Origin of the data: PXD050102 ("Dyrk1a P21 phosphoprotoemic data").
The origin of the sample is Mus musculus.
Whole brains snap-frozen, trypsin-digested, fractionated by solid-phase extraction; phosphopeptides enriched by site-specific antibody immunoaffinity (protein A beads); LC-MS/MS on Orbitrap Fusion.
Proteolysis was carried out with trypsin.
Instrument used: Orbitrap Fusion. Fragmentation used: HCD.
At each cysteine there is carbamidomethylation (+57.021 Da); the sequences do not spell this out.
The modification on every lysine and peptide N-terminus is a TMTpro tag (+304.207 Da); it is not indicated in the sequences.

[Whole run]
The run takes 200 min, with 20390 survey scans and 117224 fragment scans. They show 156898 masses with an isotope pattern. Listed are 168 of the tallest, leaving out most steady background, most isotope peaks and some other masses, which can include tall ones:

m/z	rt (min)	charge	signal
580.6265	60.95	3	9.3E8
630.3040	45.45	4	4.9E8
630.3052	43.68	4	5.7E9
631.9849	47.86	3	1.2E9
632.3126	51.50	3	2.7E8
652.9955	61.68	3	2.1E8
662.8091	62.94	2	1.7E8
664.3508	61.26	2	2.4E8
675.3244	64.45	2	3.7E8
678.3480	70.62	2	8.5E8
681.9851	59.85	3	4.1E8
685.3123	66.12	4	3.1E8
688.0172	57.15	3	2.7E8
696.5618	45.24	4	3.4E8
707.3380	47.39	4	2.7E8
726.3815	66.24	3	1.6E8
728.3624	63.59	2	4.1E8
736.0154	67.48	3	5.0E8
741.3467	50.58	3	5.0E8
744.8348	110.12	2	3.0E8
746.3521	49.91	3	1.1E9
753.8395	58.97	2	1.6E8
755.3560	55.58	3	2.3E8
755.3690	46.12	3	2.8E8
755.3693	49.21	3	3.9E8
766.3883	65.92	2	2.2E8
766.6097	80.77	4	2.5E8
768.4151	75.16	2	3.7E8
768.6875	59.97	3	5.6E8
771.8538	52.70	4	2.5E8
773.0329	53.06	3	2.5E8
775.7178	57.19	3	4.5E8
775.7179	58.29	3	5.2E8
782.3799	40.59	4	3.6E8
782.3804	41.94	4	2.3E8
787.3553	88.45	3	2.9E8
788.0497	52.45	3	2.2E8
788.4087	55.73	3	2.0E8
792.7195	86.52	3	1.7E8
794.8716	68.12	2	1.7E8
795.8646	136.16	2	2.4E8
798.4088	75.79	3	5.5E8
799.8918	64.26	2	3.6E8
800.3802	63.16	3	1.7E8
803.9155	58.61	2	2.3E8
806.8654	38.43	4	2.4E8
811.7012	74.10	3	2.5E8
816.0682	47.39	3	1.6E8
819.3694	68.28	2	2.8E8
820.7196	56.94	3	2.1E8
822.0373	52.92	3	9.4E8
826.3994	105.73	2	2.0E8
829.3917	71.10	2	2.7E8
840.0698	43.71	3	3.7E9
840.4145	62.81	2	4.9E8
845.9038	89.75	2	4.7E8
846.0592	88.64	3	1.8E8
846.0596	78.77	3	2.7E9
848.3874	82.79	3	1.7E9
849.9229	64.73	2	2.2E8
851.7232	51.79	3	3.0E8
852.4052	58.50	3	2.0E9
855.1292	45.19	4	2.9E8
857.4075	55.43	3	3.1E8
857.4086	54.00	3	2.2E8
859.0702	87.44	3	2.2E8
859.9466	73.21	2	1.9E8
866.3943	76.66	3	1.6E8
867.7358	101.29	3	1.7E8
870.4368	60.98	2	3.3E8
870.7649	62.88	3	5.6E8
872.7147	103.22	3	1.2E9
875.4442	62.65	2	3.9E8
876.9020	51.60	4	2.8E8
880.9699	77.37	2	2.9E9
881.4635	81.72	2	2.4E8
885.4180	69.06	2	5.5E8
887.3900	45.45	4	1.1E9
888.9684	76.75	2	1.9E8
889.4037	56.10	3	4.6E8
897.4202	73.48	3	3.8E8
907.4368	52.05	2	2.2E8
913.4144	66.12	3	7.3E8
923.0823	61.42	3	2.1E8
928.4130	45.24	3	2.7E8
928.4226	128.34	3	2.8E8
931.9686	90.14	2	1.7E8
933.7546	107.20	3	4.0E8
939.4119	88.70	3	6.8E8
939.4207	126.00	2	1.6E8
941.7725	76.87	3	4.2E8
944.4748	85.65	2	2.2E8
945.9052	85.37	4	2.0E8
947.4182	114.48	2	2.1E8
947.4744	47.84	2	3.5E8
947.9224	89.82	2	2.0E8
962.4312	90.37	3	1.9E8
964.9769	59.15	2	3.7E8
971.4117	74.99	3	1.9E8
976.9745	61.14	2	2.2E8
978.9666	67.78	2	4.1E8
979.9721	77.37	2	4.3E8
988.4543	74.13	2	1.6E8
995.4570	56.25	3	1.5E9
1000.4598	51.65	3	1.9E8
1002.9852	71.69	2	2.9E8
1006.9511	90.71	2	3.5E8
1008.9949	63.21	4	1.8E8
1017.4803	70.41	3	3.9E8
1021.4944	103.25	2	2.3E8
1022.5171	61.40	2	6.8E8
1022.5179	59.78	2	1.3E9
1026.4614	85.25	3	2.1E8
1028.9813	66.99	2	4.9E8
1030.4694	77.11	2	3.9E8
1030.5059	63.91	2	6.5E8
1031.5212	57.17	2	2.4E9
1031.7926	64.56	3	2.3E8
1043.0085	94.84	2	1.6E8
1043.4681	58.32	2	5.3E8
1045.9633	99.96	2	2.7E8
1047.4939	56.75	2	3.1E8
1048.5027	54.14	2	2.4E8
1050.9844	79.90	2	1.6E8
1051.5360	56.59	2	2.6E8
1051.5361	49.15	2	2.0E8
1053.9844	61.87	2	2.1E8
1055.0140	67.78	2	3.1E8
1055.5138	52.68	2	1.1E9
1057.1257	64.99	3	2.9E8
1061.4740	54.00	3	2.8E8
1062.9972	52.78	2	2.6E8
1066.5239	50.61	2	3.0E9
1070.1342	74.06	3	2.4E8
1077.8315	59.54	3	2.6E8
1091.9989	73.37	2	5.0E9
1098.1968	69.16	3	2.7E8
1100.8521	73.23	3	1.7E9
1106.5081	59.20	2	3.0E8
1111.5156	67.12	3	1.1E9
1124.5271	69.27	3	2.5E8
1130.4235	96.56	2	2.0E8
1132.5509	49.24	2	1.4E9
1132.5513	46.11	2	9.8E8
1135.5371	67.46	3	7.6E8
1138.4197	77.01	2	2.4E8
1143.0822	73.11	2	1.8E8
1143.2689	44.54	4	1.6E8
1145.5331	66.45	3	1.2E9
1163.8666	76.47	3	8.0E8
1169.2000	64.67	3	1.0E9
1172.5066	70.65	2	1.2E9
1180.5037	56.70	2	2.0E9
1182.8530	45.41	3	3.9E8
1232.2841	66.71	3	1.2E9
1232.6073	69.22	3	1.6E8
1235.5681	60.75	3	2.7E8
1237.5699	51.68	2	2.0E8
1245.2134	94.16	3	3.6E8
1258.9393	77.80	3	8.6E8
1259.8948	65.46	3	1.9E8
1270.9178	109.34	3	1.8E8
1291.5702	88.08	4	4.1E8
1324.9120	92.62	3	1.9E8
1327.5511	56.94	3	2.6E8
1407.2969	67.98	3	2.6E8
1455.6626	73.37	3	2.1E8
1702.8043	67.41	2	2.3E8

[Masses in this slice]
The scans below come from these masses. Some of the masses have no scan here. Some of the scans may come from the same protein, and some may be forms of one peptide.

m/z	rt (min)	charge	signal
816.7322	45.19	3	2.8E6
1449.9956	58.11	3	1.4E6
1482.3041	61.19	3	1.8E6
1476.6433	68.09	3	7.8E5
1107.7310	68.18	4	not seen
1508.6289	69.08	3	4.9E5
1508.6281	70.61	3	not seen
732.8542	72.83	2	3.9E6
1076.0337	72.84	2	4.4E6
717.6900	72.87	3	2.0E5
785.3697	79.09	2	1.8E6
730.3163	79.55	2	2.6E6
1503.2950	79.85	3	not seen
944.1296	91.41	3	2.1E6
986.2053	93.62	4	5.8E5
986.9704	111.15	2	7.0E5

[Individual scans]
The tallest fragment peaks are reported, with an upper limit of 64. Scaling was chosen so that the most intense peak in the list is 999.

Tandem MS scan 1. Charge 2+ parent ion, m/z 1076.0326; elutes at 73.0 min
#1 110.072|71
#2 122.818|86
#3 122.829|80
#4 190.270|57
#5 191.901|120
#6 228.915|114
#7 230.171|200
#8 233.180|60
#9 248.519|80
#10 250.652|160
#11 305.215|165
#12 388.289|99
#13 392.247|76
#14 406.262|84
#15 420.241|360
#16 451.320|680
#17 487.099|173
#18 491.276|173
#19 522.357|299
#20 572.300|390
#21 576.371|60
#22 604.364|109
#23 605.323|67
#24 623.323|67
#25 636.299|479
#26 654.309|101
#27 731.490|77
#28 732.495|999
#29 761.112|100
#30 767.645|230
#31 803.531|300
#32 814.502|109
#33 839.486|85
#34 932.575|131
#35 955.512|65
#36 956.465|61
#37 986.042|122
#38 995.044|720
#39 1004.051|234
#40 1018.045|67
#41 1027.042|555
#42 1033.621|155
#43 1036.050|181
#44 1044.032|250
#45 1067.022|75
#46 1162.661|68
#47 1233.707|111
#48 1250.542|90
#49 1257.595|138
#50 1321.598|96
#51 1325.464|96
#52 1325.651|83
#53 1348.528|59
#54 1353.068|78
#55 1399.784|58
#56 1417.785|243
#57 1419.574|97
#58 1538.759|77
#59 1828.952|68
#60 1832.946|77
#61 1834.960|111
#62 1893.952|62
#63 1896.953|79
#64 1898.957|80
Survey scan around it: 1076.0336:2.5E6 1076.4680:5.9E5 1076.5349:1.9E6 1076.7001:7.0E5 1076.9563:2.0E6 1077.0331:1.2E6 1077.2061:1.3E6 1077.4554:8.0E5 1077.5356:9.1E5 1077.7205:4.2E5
Fragment matches: y1 = 451.320, y2 = 522.357, y4 = 732.495, y5 = 803.531, y6 = 932.575, y7 = 1033.621, y8 = 1162.661, y9 = 1233.707, y11 = 1417.785, b1 = 420.241, b9 = 1348.528, b10 = 1419.574, y11-H2O = 1399.784, b3-H3PO4 = 636.299, b9-H3PO4 = 1250.542, b10-H3PO4 = 1321.598, a1 = 392.247, precursor-H3PO4 2+ = 1027.042, precursor-CH4SO 2+ = 1044.032, precursor-H2O 2+ = 1067.022, whole tag = 305.215
Putative IDs:
  DM(ox)S(ph)PSAETEAPLAK [highly likely, 85%]
  DM(ox)SPS(ph)AETEAPLAK [less likely, 10%]
The peaks do not settle the modification site.
Protein: Microtubule-associated protein 4 (Map4, P27546)

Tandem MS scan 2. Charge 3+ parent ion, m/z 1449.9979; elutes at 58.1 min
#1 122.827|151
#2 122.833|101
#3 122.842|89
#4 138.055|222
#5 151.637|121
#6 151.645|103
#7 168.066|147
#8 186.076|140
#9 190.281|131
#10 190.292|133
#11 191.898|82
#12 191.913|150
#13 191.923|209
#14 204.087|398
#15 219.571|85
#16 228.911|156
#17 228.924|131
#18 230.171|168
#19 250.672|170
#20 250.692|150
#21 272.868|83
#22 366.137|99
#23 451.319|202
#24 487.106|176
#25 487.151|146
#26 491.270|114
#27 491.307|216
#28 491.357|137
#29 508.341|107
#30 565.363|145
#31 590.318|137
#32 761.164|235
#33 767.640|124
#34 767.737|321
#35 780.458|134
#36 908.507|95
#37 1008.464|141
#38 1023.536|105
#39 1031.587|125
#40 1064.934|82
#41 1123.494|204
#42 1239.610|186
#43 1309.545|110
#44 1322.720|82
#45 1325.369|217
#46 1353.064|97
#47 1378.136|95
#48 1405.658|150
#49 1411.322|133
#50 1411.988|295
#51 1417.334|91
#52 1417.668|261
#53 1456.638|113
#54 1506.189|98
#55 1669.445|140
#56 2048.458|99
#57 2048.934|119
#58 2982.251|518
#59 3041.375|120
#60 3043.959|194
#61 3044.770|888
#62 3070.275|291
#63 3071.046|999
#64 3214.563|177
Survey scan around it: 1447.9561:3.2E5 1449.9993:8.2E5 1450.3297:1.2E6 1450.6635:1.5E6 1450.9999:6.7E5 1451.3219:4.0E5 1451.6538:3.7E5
Fragment matches: y1 = 451.319, y2 = 565.363, y4 = 780.458, y5 = 908.507, y6 = 1023.536, y8 = 1239.610, b6 = 1008.464, b7 = 1123.494, b9 = 1309.545, b21-H3PO4 2+ = 1456.638, b22-H3PO4 2+ = 1506.189, precursor-H3PO4 3+ = 1417.334, precursor-H3PO4 3+ M+1 = 1417.668
Putative IDs:
  EQAEMDDADNS(ph)EKSVNEENGEVSEDQSQNK [about even, 50%]
  EQAEMDDADNSEKS(ph)VNEENGEVSEDQSQNK [about even, 40%]
The peaks do not settle the modification site.
Protein: Serine/threonine-protein kinase PRP4 homolog (Prp4k, Q61136)

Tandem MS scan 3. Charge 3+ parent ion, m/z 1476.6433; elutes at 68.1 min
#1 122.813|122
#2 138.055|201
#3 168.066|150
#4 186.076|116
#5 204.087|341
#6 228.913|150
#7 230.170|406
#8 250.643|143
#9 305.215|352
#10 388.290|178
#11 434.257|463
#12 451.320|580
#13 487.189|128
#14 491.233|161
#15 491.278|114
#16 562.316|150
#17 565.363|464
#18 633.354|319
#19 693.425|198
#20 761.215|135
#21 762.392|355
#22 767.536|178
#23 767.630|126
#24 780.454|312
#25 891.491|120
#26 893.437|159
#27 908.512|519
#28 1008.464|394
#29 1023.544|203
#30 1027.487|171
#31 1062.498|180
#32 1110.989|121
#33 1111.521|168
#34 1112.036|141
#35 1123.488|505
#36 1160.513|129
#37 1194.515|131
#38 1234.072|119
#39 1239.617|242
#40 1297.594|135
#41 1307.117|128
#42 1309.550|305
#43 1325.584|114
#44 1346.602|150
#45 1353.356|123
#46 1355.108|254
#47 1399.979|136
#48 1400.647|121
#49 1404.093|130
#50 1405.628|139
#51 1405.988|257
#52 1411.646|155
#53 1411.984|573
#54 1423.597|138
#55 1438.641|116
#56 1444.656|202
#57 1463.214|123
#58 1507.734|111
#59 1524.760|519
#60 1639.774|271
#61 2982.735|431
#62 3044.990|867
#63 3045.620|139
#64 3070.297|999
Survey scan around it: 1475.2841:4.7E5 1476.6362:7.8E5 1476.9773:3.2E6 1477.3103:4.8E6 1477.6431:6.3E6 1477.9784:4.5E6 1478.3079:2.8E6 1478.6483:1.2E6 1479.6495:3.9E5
Fragment matches: y1 = 451.320, y2 = 565.363, y3 = 693.425, y4 = 780.454, y5 = 908.512, y6 = 1023.544, y8 = 1239.617, y11 = 1524.760, b1 = 434.257, b2 = 562.316, b3 = 633.354, b4 = 762.392, b5 = 893.437, b6 = 1008.464, b7 = 1123.488, b8 = 1194.515, b9 = 1309.550, b10 = 1423.597, y5-NH3 = 891.491, y11-NH3 = 1507.734, b13-H3PO4 2+ = 1027.487, b14-H3PO4 2+ = 1110.989, b15-H3PO4 2+ = 1160.513, whole tag = 305.215
Putative IDs:
  EQAEMDDADNS(ph)EKS(ph)VNEENGEVSEDQSQNK [almost certain, 98%]
Protein: Serine/threonine-protein kinase PRP4 homolog (Prp4k, Q61136)

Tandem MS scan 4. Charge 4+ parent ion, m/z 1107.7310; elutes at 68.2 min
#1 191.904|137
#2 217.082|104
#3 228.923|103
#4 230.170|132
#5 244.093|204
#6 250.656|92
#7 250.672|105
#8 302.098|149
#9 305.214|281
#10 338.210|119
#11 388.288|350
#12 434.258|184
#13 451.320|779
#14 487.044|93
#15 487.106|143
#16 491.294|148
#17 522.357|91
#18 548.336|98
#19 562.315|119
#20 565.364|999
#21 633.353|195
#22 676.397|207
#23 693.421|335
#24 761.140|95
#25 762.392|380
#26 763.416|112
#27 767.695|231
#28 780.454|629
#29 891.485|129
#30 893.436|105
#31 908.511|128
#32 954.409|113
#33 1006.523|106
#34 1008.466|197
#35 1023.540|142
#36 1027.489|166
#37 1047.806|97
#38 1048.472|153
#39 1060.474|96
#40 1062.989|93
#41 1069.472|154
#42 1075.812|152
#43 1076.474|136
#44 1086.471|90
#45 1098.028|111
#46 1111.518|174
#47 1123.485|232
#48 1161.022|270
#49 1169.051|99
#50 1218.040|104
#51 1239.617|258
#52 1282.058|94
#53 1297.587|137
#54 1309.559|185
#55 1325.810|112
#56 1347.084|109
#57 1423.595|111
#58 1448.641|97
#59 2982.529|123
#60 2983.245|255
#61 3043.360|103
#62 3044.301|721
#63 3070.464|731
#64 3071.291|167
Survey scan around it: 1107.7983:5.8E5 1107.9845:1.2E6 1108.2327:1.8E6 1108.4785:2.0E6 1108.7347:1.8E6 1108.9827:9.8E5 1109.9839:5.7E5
Same neutral mass as scan 3, at another charge and at about the same time. The peaks in common include scan 3's b10, y1, y2, y3, y4, y5, y6 and y8.
Fragment matches: y1 = 451.320, y2 = 565.364, y3 = 693.421, y4 = 780.454, y5 = 908.511, y6 = 1023.540, y8 = 1239.617, b1 = 434.258, b2 = 562.315, b3 = 633.353, b4 = 762.392, b5 = 893.436, b6 = 1008.466, b7 = 1123.485, b9 = 1309.559, b10 = 1423.595, b13 2+ = 1076.474, y2-NH3 = 548.336, y3-NH3 = 676.397, y5-NH3 = 891.485, b13-H3PO4 2+ = 1027.489, b17-H3PO4 2+ = 1282.058, int(SE) = 217.082, int(NE) = 244.093, int(DDA) = 302.098, whole tag = 305.214
Putative IDs:
  EQAEMDDADNS(ph)EKS(ph)VNEENGEVSEDQSQNK [almost certain, 98%]
Protein: Serine/threonine-protein kinase PRP4 homolog (Prp4k, Q61136)

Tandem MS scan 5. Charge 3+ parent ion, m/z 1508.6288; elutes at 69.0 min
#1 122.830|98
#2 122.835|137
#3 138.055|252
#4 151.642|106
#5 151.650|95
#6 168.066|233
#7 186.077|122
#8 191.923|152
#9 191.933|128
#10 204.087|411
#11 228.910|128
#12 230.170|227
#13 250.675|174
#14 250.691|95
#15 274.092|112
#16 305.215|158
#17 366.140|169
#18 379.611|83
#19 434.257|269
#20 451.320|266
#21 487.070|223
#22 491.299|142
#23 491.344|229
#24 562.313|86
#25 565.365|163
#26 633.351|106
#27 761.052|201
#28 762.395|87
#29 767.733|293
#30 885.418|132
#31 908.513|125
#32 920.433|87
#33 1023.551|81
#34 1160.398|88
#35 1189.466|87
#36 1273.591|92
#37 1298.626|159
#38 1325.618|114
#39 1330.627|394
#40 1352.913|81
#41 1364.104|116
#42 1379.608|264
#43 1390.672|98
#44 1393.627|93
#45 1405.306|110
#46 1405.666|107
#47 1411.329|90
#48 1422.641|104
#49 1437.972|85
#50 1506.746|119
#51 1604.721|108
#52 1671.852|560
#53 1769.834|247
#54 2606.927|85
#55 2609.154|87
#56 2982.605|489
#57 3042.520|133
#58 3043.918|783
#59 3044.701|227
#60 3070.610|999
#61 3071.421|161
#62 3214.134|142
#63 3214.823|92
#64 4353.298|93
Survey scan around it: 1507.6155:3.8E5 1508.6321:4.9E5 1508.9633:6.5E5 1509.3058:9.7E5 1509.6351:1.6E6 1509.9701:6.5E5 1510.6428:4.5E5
Against scan 3, this peptide measures about 95.96 Da heavier. Shared peaks include scan 3's b1, b2, b3, b4, y1, y2, y5 and y6.
Fragment matches: y1 = 451.320, y2 = 565.365, y5 = 908.513, y6 = 1023.551, y11 = 1604.721, b1 = 434.257, b2 = 562.313, b3 = 633.351, b4 = 762.395, y11-H3PO4 = 1506.746, whole tag = 305.215
Putative IDs:
  EQAEM(ox)DDADNS(ph)EKS(ph)VNEENGEVS(ph)EDQSQNK [about even, 50%]
Protein: Serine/threonine-protein kinase PRP4 homolog (Prp4k, Q61136), if the peptide is right

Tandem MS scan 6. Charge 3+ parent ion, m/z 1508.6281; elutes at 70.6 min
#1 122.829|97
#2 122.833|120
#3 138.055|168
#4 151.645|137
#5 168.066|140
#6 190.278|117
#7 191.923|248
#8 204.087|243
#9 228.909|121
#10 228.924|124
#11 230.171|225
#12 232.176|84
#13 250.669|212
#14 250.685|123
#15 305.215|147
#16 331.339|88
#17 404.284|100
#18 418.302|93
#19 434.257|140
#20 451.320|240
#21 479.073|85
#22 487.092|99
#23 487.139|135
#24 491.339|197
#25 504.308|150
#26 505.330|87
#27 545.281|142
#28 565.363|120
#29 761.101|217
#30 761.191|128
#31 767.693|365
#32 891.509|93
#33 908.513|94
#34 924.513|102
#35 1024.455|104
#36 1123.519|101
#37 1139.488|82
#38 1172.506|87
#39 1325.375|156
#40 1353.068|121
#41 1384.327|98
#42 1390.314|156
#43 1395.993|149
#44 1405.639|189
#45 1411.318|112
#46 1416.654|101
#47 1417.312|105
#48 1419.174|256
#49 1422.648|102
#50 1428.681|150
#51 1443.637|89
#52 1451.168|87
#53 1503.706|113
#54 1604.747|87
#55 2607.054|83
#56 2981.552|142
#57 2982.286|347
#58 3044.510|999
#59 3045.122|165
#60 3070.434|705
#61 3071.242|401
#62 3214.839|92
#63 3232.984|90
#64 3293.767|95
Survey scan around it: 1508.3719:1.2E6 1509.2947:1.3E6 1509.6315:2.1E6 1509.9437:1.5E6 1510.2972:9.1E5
Fragment matches: y1 = 451.320, y2 = 565.363, y5 = 908.513, b1 = 434.257, b6 = 1024.455, b7 = 1139.488, whole tag = 305.215
Putative IDs:
  EQAEM(ox)DDADNS(ph)EKS(ph)VNEENGEVS(ph)EDQSQNK [less likely, 35%]
Protein: Serine/threonine-protein kinase PRP4 homolog (Prp4k, Q61136), if the peptide is right

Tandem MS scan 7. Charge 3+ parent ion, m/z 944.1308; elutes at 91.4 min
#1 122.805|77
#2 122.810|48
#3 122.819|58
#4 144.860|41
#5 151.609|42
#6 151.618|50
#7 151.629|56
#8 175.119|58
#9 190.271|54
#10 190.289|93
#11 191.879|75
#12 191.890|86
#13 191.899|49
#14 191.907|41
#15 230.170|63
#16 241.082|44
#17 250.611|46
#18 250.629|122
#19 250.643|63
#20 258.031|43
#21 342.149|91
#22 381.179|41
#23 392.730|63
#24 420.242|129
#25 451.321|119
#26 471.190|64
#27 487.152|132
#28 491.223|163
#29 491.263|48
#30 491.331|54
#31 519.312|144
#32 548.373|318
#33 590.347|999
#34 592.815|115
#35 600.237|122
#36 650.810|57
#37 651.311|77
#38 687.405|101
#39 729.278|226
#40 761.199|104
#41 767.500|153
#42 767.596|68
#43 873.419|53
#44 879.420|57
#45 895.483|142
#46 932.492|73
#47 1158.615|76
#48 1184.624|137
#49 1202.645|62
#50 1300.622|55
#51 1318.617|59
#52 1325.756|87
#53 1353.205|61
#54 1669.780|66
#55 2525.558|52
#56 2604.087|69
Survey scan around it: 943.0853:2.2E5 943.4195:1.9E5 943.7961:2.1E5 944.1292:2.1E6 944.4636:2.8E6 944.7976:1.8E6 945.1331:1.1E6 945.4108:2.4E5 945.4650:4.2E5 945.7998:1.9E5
Fragment matches: y1 = 451.321, y2 = 548.373, y9 = 1300.622, y9 2+ = 650.810, b1 = 420.242, b2 = 519.312, b3 = 590.347, b4 = 687.405, b9 = 1318.617, y9-H3PO4 = 1202.645, int(PPM(ox)) = 342.149, int(PPM(ox)E) = 471.190, int(PPM(ox)EE) = 600.237, int(PPM(ox)EEE) = 729.278, y9 2+ M+1 = 651.311
Putative IDs:
  DVAPPM(ox)EEEIVPGNDTTS(ph)PK [about even, 50%]
  DVAPPM(ox)EEEIVPGNDTT(ph)SPK [less likely, 20%]
  DVAPPM(ox)EEEIVPGNDT(ph)TSPK [less likely, 20%]
The peaks do not settle the modification site.
Protein: Microtubule-associated protein 4 (Map4, P27546)

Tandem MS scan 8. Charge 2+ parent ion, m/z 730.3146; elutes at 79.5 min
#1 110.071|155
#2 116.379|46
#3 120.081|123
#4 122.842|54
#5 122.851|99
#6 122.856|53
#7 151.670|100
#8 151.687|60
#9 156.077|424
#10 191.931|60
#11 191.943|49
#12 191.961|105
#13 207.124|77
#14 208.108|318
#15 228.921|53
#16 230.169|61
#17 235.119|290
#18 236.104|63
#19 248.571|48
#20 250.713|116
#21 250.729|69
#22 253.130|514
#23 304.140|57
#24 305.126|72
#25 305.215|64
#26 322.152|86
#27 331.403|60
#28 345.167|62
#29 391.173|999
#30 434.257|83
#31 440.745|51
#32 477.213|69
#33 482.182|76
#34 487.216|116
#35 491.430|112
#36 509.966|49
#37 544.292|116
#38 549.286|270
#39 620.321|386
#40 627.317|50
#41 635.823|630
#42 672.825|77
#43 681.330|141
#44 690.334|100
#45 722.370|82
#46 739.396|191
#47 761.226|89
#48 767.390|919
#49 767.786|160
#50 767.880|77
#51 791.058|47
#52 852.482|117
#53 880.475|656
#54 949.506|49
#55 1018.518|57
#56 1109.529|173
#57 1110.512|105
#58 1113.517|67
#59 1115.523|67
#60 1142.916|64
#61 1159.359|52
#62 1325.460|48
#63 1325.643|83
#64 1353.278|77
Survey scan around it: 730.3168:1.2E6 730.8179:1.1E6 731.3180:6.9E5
Fragment matches: y1 = 156.077, y2 = 253.130, b1 = 434.257, b2 = 549.286, b3 = 620.321, b4 = 767.390, b5 = 880.475, y2-H2O = 235.119, y3-H3PO4 = 322.152, y4-H3PO4 = 482.182, b7-H3PO4 = 1109.529, a4 = 739.396, a5 = 852.482, precursor-H3PO4 2+ = 681.330, imm(H) = 110.071, imm(F) = 120.081, whole tag = 305.215
Putative IDs:
  EDAFLCS(ph)PH [almost certain, 99%]
Protein: Multiple PDZ domain protein (Mpdz, Q8VBX6)

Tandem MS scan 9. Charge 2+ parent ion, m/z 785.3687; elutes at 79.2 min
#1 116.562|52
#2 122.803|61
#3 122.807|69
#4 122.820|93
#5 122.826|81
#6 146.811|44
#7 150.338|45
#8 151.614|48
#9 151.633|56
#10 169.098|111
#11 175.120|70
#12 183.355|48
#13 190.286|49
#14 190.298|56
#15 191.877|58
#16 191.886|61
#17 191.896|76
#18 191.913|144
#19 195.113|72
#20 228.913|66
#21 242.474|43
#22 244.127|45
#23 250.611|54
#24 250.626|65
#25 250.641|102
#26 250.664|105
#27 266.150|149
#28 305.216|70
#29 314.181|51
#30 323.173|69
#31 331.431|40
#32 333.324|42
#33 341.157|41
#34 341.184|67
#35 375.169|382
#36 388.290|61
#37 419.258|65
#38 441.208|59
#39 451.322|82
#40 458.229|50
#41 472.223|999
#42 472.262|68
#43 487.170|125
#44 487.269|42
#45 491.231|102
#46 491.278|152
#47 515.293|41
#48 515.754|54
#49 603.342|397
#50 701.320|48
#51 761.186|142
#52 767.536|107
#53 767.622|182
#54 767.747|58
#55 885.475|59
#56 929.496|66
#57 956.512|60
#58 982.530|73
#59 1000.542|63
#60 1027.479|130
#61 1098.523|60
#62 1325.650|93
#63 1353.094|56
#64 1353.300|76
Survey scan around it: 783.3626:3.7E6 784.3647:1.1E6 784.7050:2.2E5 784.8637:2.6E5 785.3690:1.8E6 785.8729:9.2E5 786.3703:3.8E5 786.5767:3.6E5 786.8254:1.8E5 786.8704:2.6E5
Fragment matches: y4 = 375.169, y5 = 472.223, b1 = 419.258, b3 = 701.320, b7 = 1027.479, b8 = 1098.523, b3-H3PO4 = 603.342, b7-H3PO4 = 929.496, b8-H3PO4 = 1000.542, int(APP) = 266.150, int(PPAG) = 323.173, whole tag = 305.216
Putative IDs:
  NTT(ph)PTGAAPPAGM [about even, 55%]
  NT(ph)TPTGAAPPAGM [less likely, 15%]
The peaks do not settle the modification site.
Protein: Microtubule-associated protein 4 (Map4, P27546), if the peptide is right

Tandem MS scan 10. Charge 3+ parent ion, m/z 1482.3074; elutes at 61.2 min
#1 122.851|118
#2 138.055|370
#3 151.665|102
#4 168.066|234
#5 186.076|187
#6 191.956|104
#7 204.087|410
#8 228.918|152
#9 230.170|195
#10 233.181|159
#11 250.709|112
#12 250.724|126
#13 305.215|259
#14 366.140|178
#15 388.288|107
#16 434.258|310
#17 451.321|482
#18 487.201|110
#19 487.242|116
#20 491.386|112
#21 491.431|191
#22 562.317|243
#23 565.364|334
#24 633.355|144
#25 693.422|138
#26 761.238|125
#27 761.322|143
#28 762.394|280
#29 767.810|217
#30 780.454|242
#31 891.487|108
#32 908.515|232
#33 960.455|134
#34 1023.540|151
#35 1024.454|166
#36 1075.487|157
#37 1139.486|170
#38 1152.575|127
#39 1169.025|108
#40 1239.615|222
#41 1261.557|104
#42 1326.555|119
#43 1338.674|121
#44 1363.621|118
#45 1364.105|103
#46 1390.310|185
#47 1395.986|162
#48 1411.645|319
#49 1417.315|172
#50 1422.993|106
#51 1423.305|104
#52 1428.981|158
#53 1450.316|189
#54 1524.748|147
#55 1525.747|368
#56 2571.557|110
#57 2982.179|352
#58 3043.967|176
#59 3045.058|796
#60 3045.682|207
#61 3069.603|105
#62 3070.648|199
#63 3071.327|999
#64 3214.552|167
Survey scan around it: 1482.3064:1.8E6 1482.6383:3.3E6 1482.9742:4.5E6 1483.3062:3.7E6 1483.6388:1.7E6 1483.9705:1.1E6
Fragment matches: y1 = 451.321, y2 = 565.364, y3 = 693.422, y4 = 780.454, y5 = 908.515, y6 = 1023.540, y7 = 1152.575, y8 = 1239.615, y9 = 1338.674, y11 = 1524.748, b1 = 434.258, b2 = 562.317, b3 = 633.355, b4 = 762.394, b6 = 1024.454, b7 = 1139.486, y5-NH3 = 891.487, y19-NH3 2+ = 1411.645, b6-CH4SO = 960.455, b7-CH4SO = 1075.487, b9-CH4SO = 1261.557, whole tag = 305.215
Putative IDs:
  EQAEM(ox)DDADNS(ph)EKS(ph)VNEEN(deam)GEVSEDQSQNK [about even, 50%]
  EQAEM(ox)DDADNS(ph)EKS(ph)VNEENGEVSEDQSQNK via the M+1 peak [less likely, 20%]
  EQAEM(ox)DDADN(deam)S(ph)EKS(ph)VNEENGEVSEDQSQNK [less likely, 15%]
  EQAEM(ox)DDADNS(ph)EKS(ph)VN(deam)EENGEVSEDQSQNK [less likely, 5%]
The 1 Da shift has two readings: isotope or deamidation.
Protein: Serine/threonine-protein kinase PRP4 homolog (Prp4k, Q61136)

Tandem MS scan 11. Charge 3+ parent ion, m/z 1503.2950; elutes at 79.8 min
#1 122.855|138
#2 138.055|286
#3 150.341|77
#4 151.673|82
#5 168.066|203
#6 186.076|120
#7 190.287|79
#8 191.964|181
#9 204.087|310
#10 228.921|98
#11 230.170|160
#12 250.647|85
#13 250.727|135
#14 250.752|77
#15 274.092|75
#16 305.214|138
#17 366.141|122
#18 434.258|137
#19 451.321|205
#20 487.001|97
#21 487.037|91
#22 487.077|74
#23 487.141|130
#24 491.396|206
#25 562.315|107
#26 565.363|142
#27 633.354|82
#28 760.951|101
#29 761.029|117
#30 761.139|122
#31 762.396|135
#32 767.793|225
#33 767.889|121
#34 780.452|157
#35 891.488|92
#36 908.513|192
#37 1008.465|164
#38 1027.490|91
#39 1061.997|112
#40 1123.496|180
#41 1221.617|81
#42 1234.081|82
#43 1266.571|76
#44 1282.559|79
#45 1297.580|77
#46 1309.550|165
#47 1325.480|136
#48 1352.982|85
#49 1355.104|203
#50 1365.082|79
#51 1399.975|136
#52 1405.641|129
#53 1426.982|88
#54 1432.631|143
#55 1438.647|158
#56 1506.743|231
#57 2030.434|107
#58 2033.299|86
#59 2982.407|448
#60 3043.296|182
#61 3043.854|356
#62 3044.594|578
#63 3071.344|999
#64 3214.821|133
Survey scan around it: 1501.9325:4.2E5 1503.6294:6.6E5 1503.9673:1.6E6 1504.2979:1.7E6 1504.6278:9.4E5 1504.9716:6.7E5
Relative to scan 3, this peptide measures about 79.96 Da heavier. Recurring here: scan 3's b4, b6, b7, b9, y1, y2, y4 and y5.
Fragment matches: y1 = 451.321, y2 = 565.363, y4 = 780.452, y5 = 908.513, b1 = 434.258, b2 = 562.315, b3 = 633.354, b4 = 762.396, b6 = 1008.465, b7 = 1123.496, b9 = 1309.550, y5-NH3 = 891.488, y11-H3PO4 = 1506.743, b13-H3PO4 2+ = 1027.490, whole tag = 305.214
Putative IDs:
  EQAEMDDADNS(ph)EKS(ph)VNEENGEVS(ph)EDQSQNK [highly likely, 85%]
Protein: Serine/threonine-protein kinase PRP4 homolog (Prp4k, Q61136)

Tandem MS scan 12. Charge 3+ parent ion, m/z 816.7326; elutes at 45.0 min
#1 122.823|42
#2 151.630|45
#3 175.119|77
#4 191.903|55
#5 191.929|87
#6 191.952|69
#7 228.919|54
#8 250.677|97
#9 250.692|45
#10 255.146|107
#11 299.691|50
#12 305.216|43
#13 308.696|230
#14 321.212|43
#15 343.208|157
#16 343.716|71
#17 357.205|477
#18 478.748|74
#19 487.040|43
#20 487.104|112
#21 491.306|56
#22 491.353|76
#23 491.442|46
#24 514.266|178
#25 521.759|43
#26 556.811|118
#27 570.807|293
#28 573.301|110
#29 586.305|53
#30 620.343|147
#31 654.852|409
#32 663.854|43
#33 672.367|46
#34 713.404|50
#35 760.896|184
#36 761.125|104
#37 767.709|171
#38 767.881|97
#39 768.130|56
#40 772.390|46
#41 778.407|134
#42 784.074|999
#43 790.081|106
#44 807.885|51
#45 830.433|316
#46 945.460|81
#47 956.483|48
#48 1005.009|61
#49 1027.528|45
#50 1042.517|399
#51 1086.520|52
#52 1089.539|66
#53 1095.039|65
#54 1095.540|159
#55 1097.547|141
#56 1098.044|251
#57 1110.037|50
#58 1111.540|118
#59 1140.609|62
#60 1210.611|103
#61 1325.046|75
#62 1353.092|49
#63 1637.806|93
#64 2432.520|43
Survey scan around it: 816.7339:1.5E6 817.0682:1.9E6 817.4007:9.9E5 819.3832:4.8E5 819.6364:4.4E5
Fragment matches: y1 = 175.119, y3 = 343.208, y5 = 573.301, y6 = 672.367, y8 = 830.433, y9 = 945.460, y10 = 1042.517, y10 2+ = 521.759, b2 2+ = 299.691, b3 = 713.404, b3 2+ = 357.205, b6 = 956.483, b6 2+ = 478.748, b7 = 1027.528, b7 2+ = 514.266, b8 = 1140.609, b8 2+ = 570.807, b9 2+ = 620.343, y2-NH3 = 255.146, y11-H3PO4 = 1111.540, y12-H3PO4 = 1210.611, y17-H3PO4 = 1637.806, b10-H3PO4 2+ = 654.852, b12-H3PO4 2+ = 760.896, precursor-H3PO4 3+ = 784.074, whole tag = 305.216
Putative IDs:
  HRDGGEALVS(ph)PDGTVTEAPR [almost certain, 99%]
Protein: Putative adenosylhomocysteinase 3 (Ahcyl2, Q68FL4)

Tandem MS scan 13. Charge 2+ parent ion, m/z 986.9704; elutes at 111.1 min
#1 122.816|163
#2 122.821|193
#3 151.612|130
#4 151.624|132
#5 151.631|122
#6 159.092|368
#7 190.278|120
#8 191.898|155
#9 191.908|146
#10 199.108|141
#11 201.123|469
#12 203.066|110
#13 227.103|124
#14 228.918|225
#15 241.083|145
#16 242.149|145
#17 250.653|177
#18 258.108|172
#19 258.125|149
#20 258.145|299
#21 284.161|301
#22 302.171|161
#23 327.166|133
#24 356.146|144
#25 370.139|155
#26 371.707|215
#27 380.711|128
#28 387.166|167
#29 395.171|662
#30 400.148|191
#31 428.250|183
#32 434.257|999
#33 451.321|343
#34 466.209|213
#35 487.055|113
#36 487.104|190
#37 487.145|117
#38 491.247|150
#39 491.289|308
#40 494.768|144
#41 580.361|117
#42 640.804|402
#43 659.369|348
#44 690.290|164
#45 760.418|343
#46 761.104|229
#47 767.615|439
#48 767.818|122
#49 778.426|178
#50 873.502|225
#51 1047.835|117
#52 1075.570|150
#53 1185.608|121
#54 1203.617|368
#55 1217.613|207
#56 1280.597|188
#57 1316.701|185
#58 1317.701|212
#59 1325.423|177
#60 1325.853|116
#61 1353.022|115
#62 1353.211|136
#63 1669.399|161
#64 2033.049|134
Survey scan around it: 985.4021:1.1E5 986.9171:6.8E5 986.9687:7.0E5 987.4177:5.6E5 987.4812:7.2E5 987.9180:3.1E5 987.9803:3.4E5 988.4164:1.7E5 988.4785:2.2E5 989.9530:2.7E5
Fragment matches: y3 = 400.148, b1 = 434.257, b3 = 659.369, b4 = 760.418, b5 = 873.502, b8 = 1203.617, b9 = 1316.701, y2-H3PO4 = 201.123, y3-H3PO4 = 302.171, b8-H2O = 1185.608, int(PQT) = 327.166, b9 M+1 = 1317.701
Putative IDs:
  EPQTLDSQIQETS(ph)I [highly likely, 90%]
  EPQTLDSQIQET(ph)SI [less likely, 5%]
The peaks do not settle the modification site.
Protein: Microtubule-associated protein 4 (Map4, P27546)

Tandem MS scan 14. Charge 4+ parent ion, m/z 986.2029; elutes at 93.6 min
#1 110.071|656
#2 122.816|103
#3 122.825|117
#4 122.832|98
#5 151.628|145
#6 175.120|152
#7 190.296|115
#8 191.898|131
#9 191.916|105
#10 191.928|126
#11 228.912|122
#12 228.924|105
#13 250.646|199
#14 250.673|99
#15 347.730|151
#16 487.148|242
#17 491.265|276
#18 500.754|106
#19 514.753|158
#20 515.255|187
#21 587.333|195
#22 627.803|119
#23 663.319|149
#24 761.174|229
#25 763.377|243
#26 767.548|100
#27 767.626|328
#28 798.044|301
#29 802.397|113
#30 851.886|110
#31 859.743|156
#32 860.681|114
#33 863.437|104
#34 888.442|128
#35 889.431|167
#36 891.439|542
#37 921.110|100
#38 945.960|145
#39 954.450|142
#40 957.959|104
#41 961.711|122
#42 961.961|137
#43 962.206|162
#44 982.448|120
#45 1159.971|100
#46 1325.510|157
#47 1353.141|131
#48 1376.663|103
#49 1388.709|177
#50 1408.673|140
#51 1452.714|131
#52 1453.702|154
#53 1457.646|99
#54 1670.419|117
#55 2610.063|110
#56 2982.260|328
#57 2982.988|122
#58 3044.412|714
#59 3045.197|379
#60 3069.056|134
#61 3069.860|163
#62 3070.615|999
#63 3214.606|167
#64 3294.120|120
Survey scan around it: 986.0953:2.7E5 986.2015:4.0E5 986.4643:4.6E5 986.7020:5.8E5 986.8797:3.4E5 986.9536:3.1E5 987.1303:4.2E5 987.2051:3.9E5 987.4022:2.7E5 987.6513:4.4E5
Fragment matches: y1 = 175.120, y24 2+ = 1457.646, b4 = 763.377, b5 = 891.439, b6 2+ = 514.753, b8 2+ = 627.803, b9 2+ = 663.319, precursor-H3PO4 4+ = 961.711, imm(H) = 110.071, b6 2+ M+1 = 515.255, precursor-H3PO4 4+ M+1 = 961.961, precursor-H3PO4 4+ M+2 = 962.206
Putative IDs:
  EAEEQHPEAVNWEDRPSTPTILGY(ph)EVM(ox)EER [about even, 55%]
Protein: Sorting nexin-16 (Snx16, Q8C080), if the peptide is right

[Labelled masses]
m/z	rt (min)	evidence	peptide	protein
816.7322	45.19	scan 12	HRDGGEALVS(ph)PDGTVTEAPR	Ahcyl2
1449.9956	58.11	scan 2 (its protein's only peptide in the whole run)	EQAEMDDADNS(ph)EKSVNEENGEVSEDQSQNK (site uncertain)	Prp4k (rests on one peptide)
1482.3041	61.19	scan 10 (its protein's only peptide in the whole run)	EQAEM(ox)DDADNS(ph)EKS(ph)VNEEN(deam)GEVSEDQSQNK (uncertain)	Prp4k (rests on one peptide)
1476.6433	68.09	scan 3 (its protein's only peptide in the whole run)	EQAEMDDADNS(ph)EKS(ph)VNEENGEVSEDQSQNK	Prp4k (rests on one peptide)
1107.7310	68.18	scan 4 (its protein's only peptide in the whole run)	EQAEMDDADNS(ph)EKS(ph)VNEENGEVSEDQSQNK	Prp4k (rests on one peptide)
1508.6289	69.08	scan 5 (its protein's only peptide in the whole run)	EQAEM(ox)DDADNS(ph)EKS(ph)VNEENGEVS(ph)EDQSQNK (uncertain)	Prp4k, if the peptide is right (rests on one peptide)
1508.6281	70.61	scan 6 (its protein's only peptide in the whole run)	EQAEM(ox)DDADNS(ph)EKS(ph)VNEENGEVS(ph)EDQSQNK (only a guess)	Prp4k, if the peptide is right (rests on one peptide)
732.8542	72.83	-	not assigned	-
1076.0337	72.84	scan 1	DM(ox)S(ph)PSAETEAPLAK (site uncertain)	Map4
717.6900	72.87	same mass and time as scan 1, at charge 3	DM(ox)S(ph)PSAETEAPLAK (site uncertain)	Map4
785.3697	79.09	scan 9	NTT(ph)PTGAAPPAGM (uncertain)	Map4, if the peptide is right
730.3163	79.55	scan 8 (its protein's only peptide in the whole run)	EDAFLCS(ph)PH	Mpdz (rests on one peptide)
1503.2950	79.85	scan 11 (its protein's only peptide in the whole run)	EQAEMDDADNS(ph)EKS(ph)VNEENGEVS(ph)EDQSQNK	Prp4k (rests on one peptide)
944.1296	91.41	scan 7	DVAPPM(ox)EEEIVPGNDTTS(ph)PK (site uncertain)	Map4
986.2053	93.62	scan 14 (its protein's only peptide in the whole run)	EAEEQHPEAVNWEDRPSTPTILGY(ph)EVM(ox)EER (uncertain)	Snx16, if the peptide is right (rests on one peptide)
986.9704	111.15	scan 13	EPQTLDSQIQETS(ph)I (site uncertain)	Map4

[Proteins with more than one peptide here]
- Scans 1, 7 and 13: 3 peptides of Microtubule-associated protein 4 (Map4, P27546). These scans cover residues 328-347, 515-528 and 1112-1125 of its 1125 residues. Scan 9 may belong here too.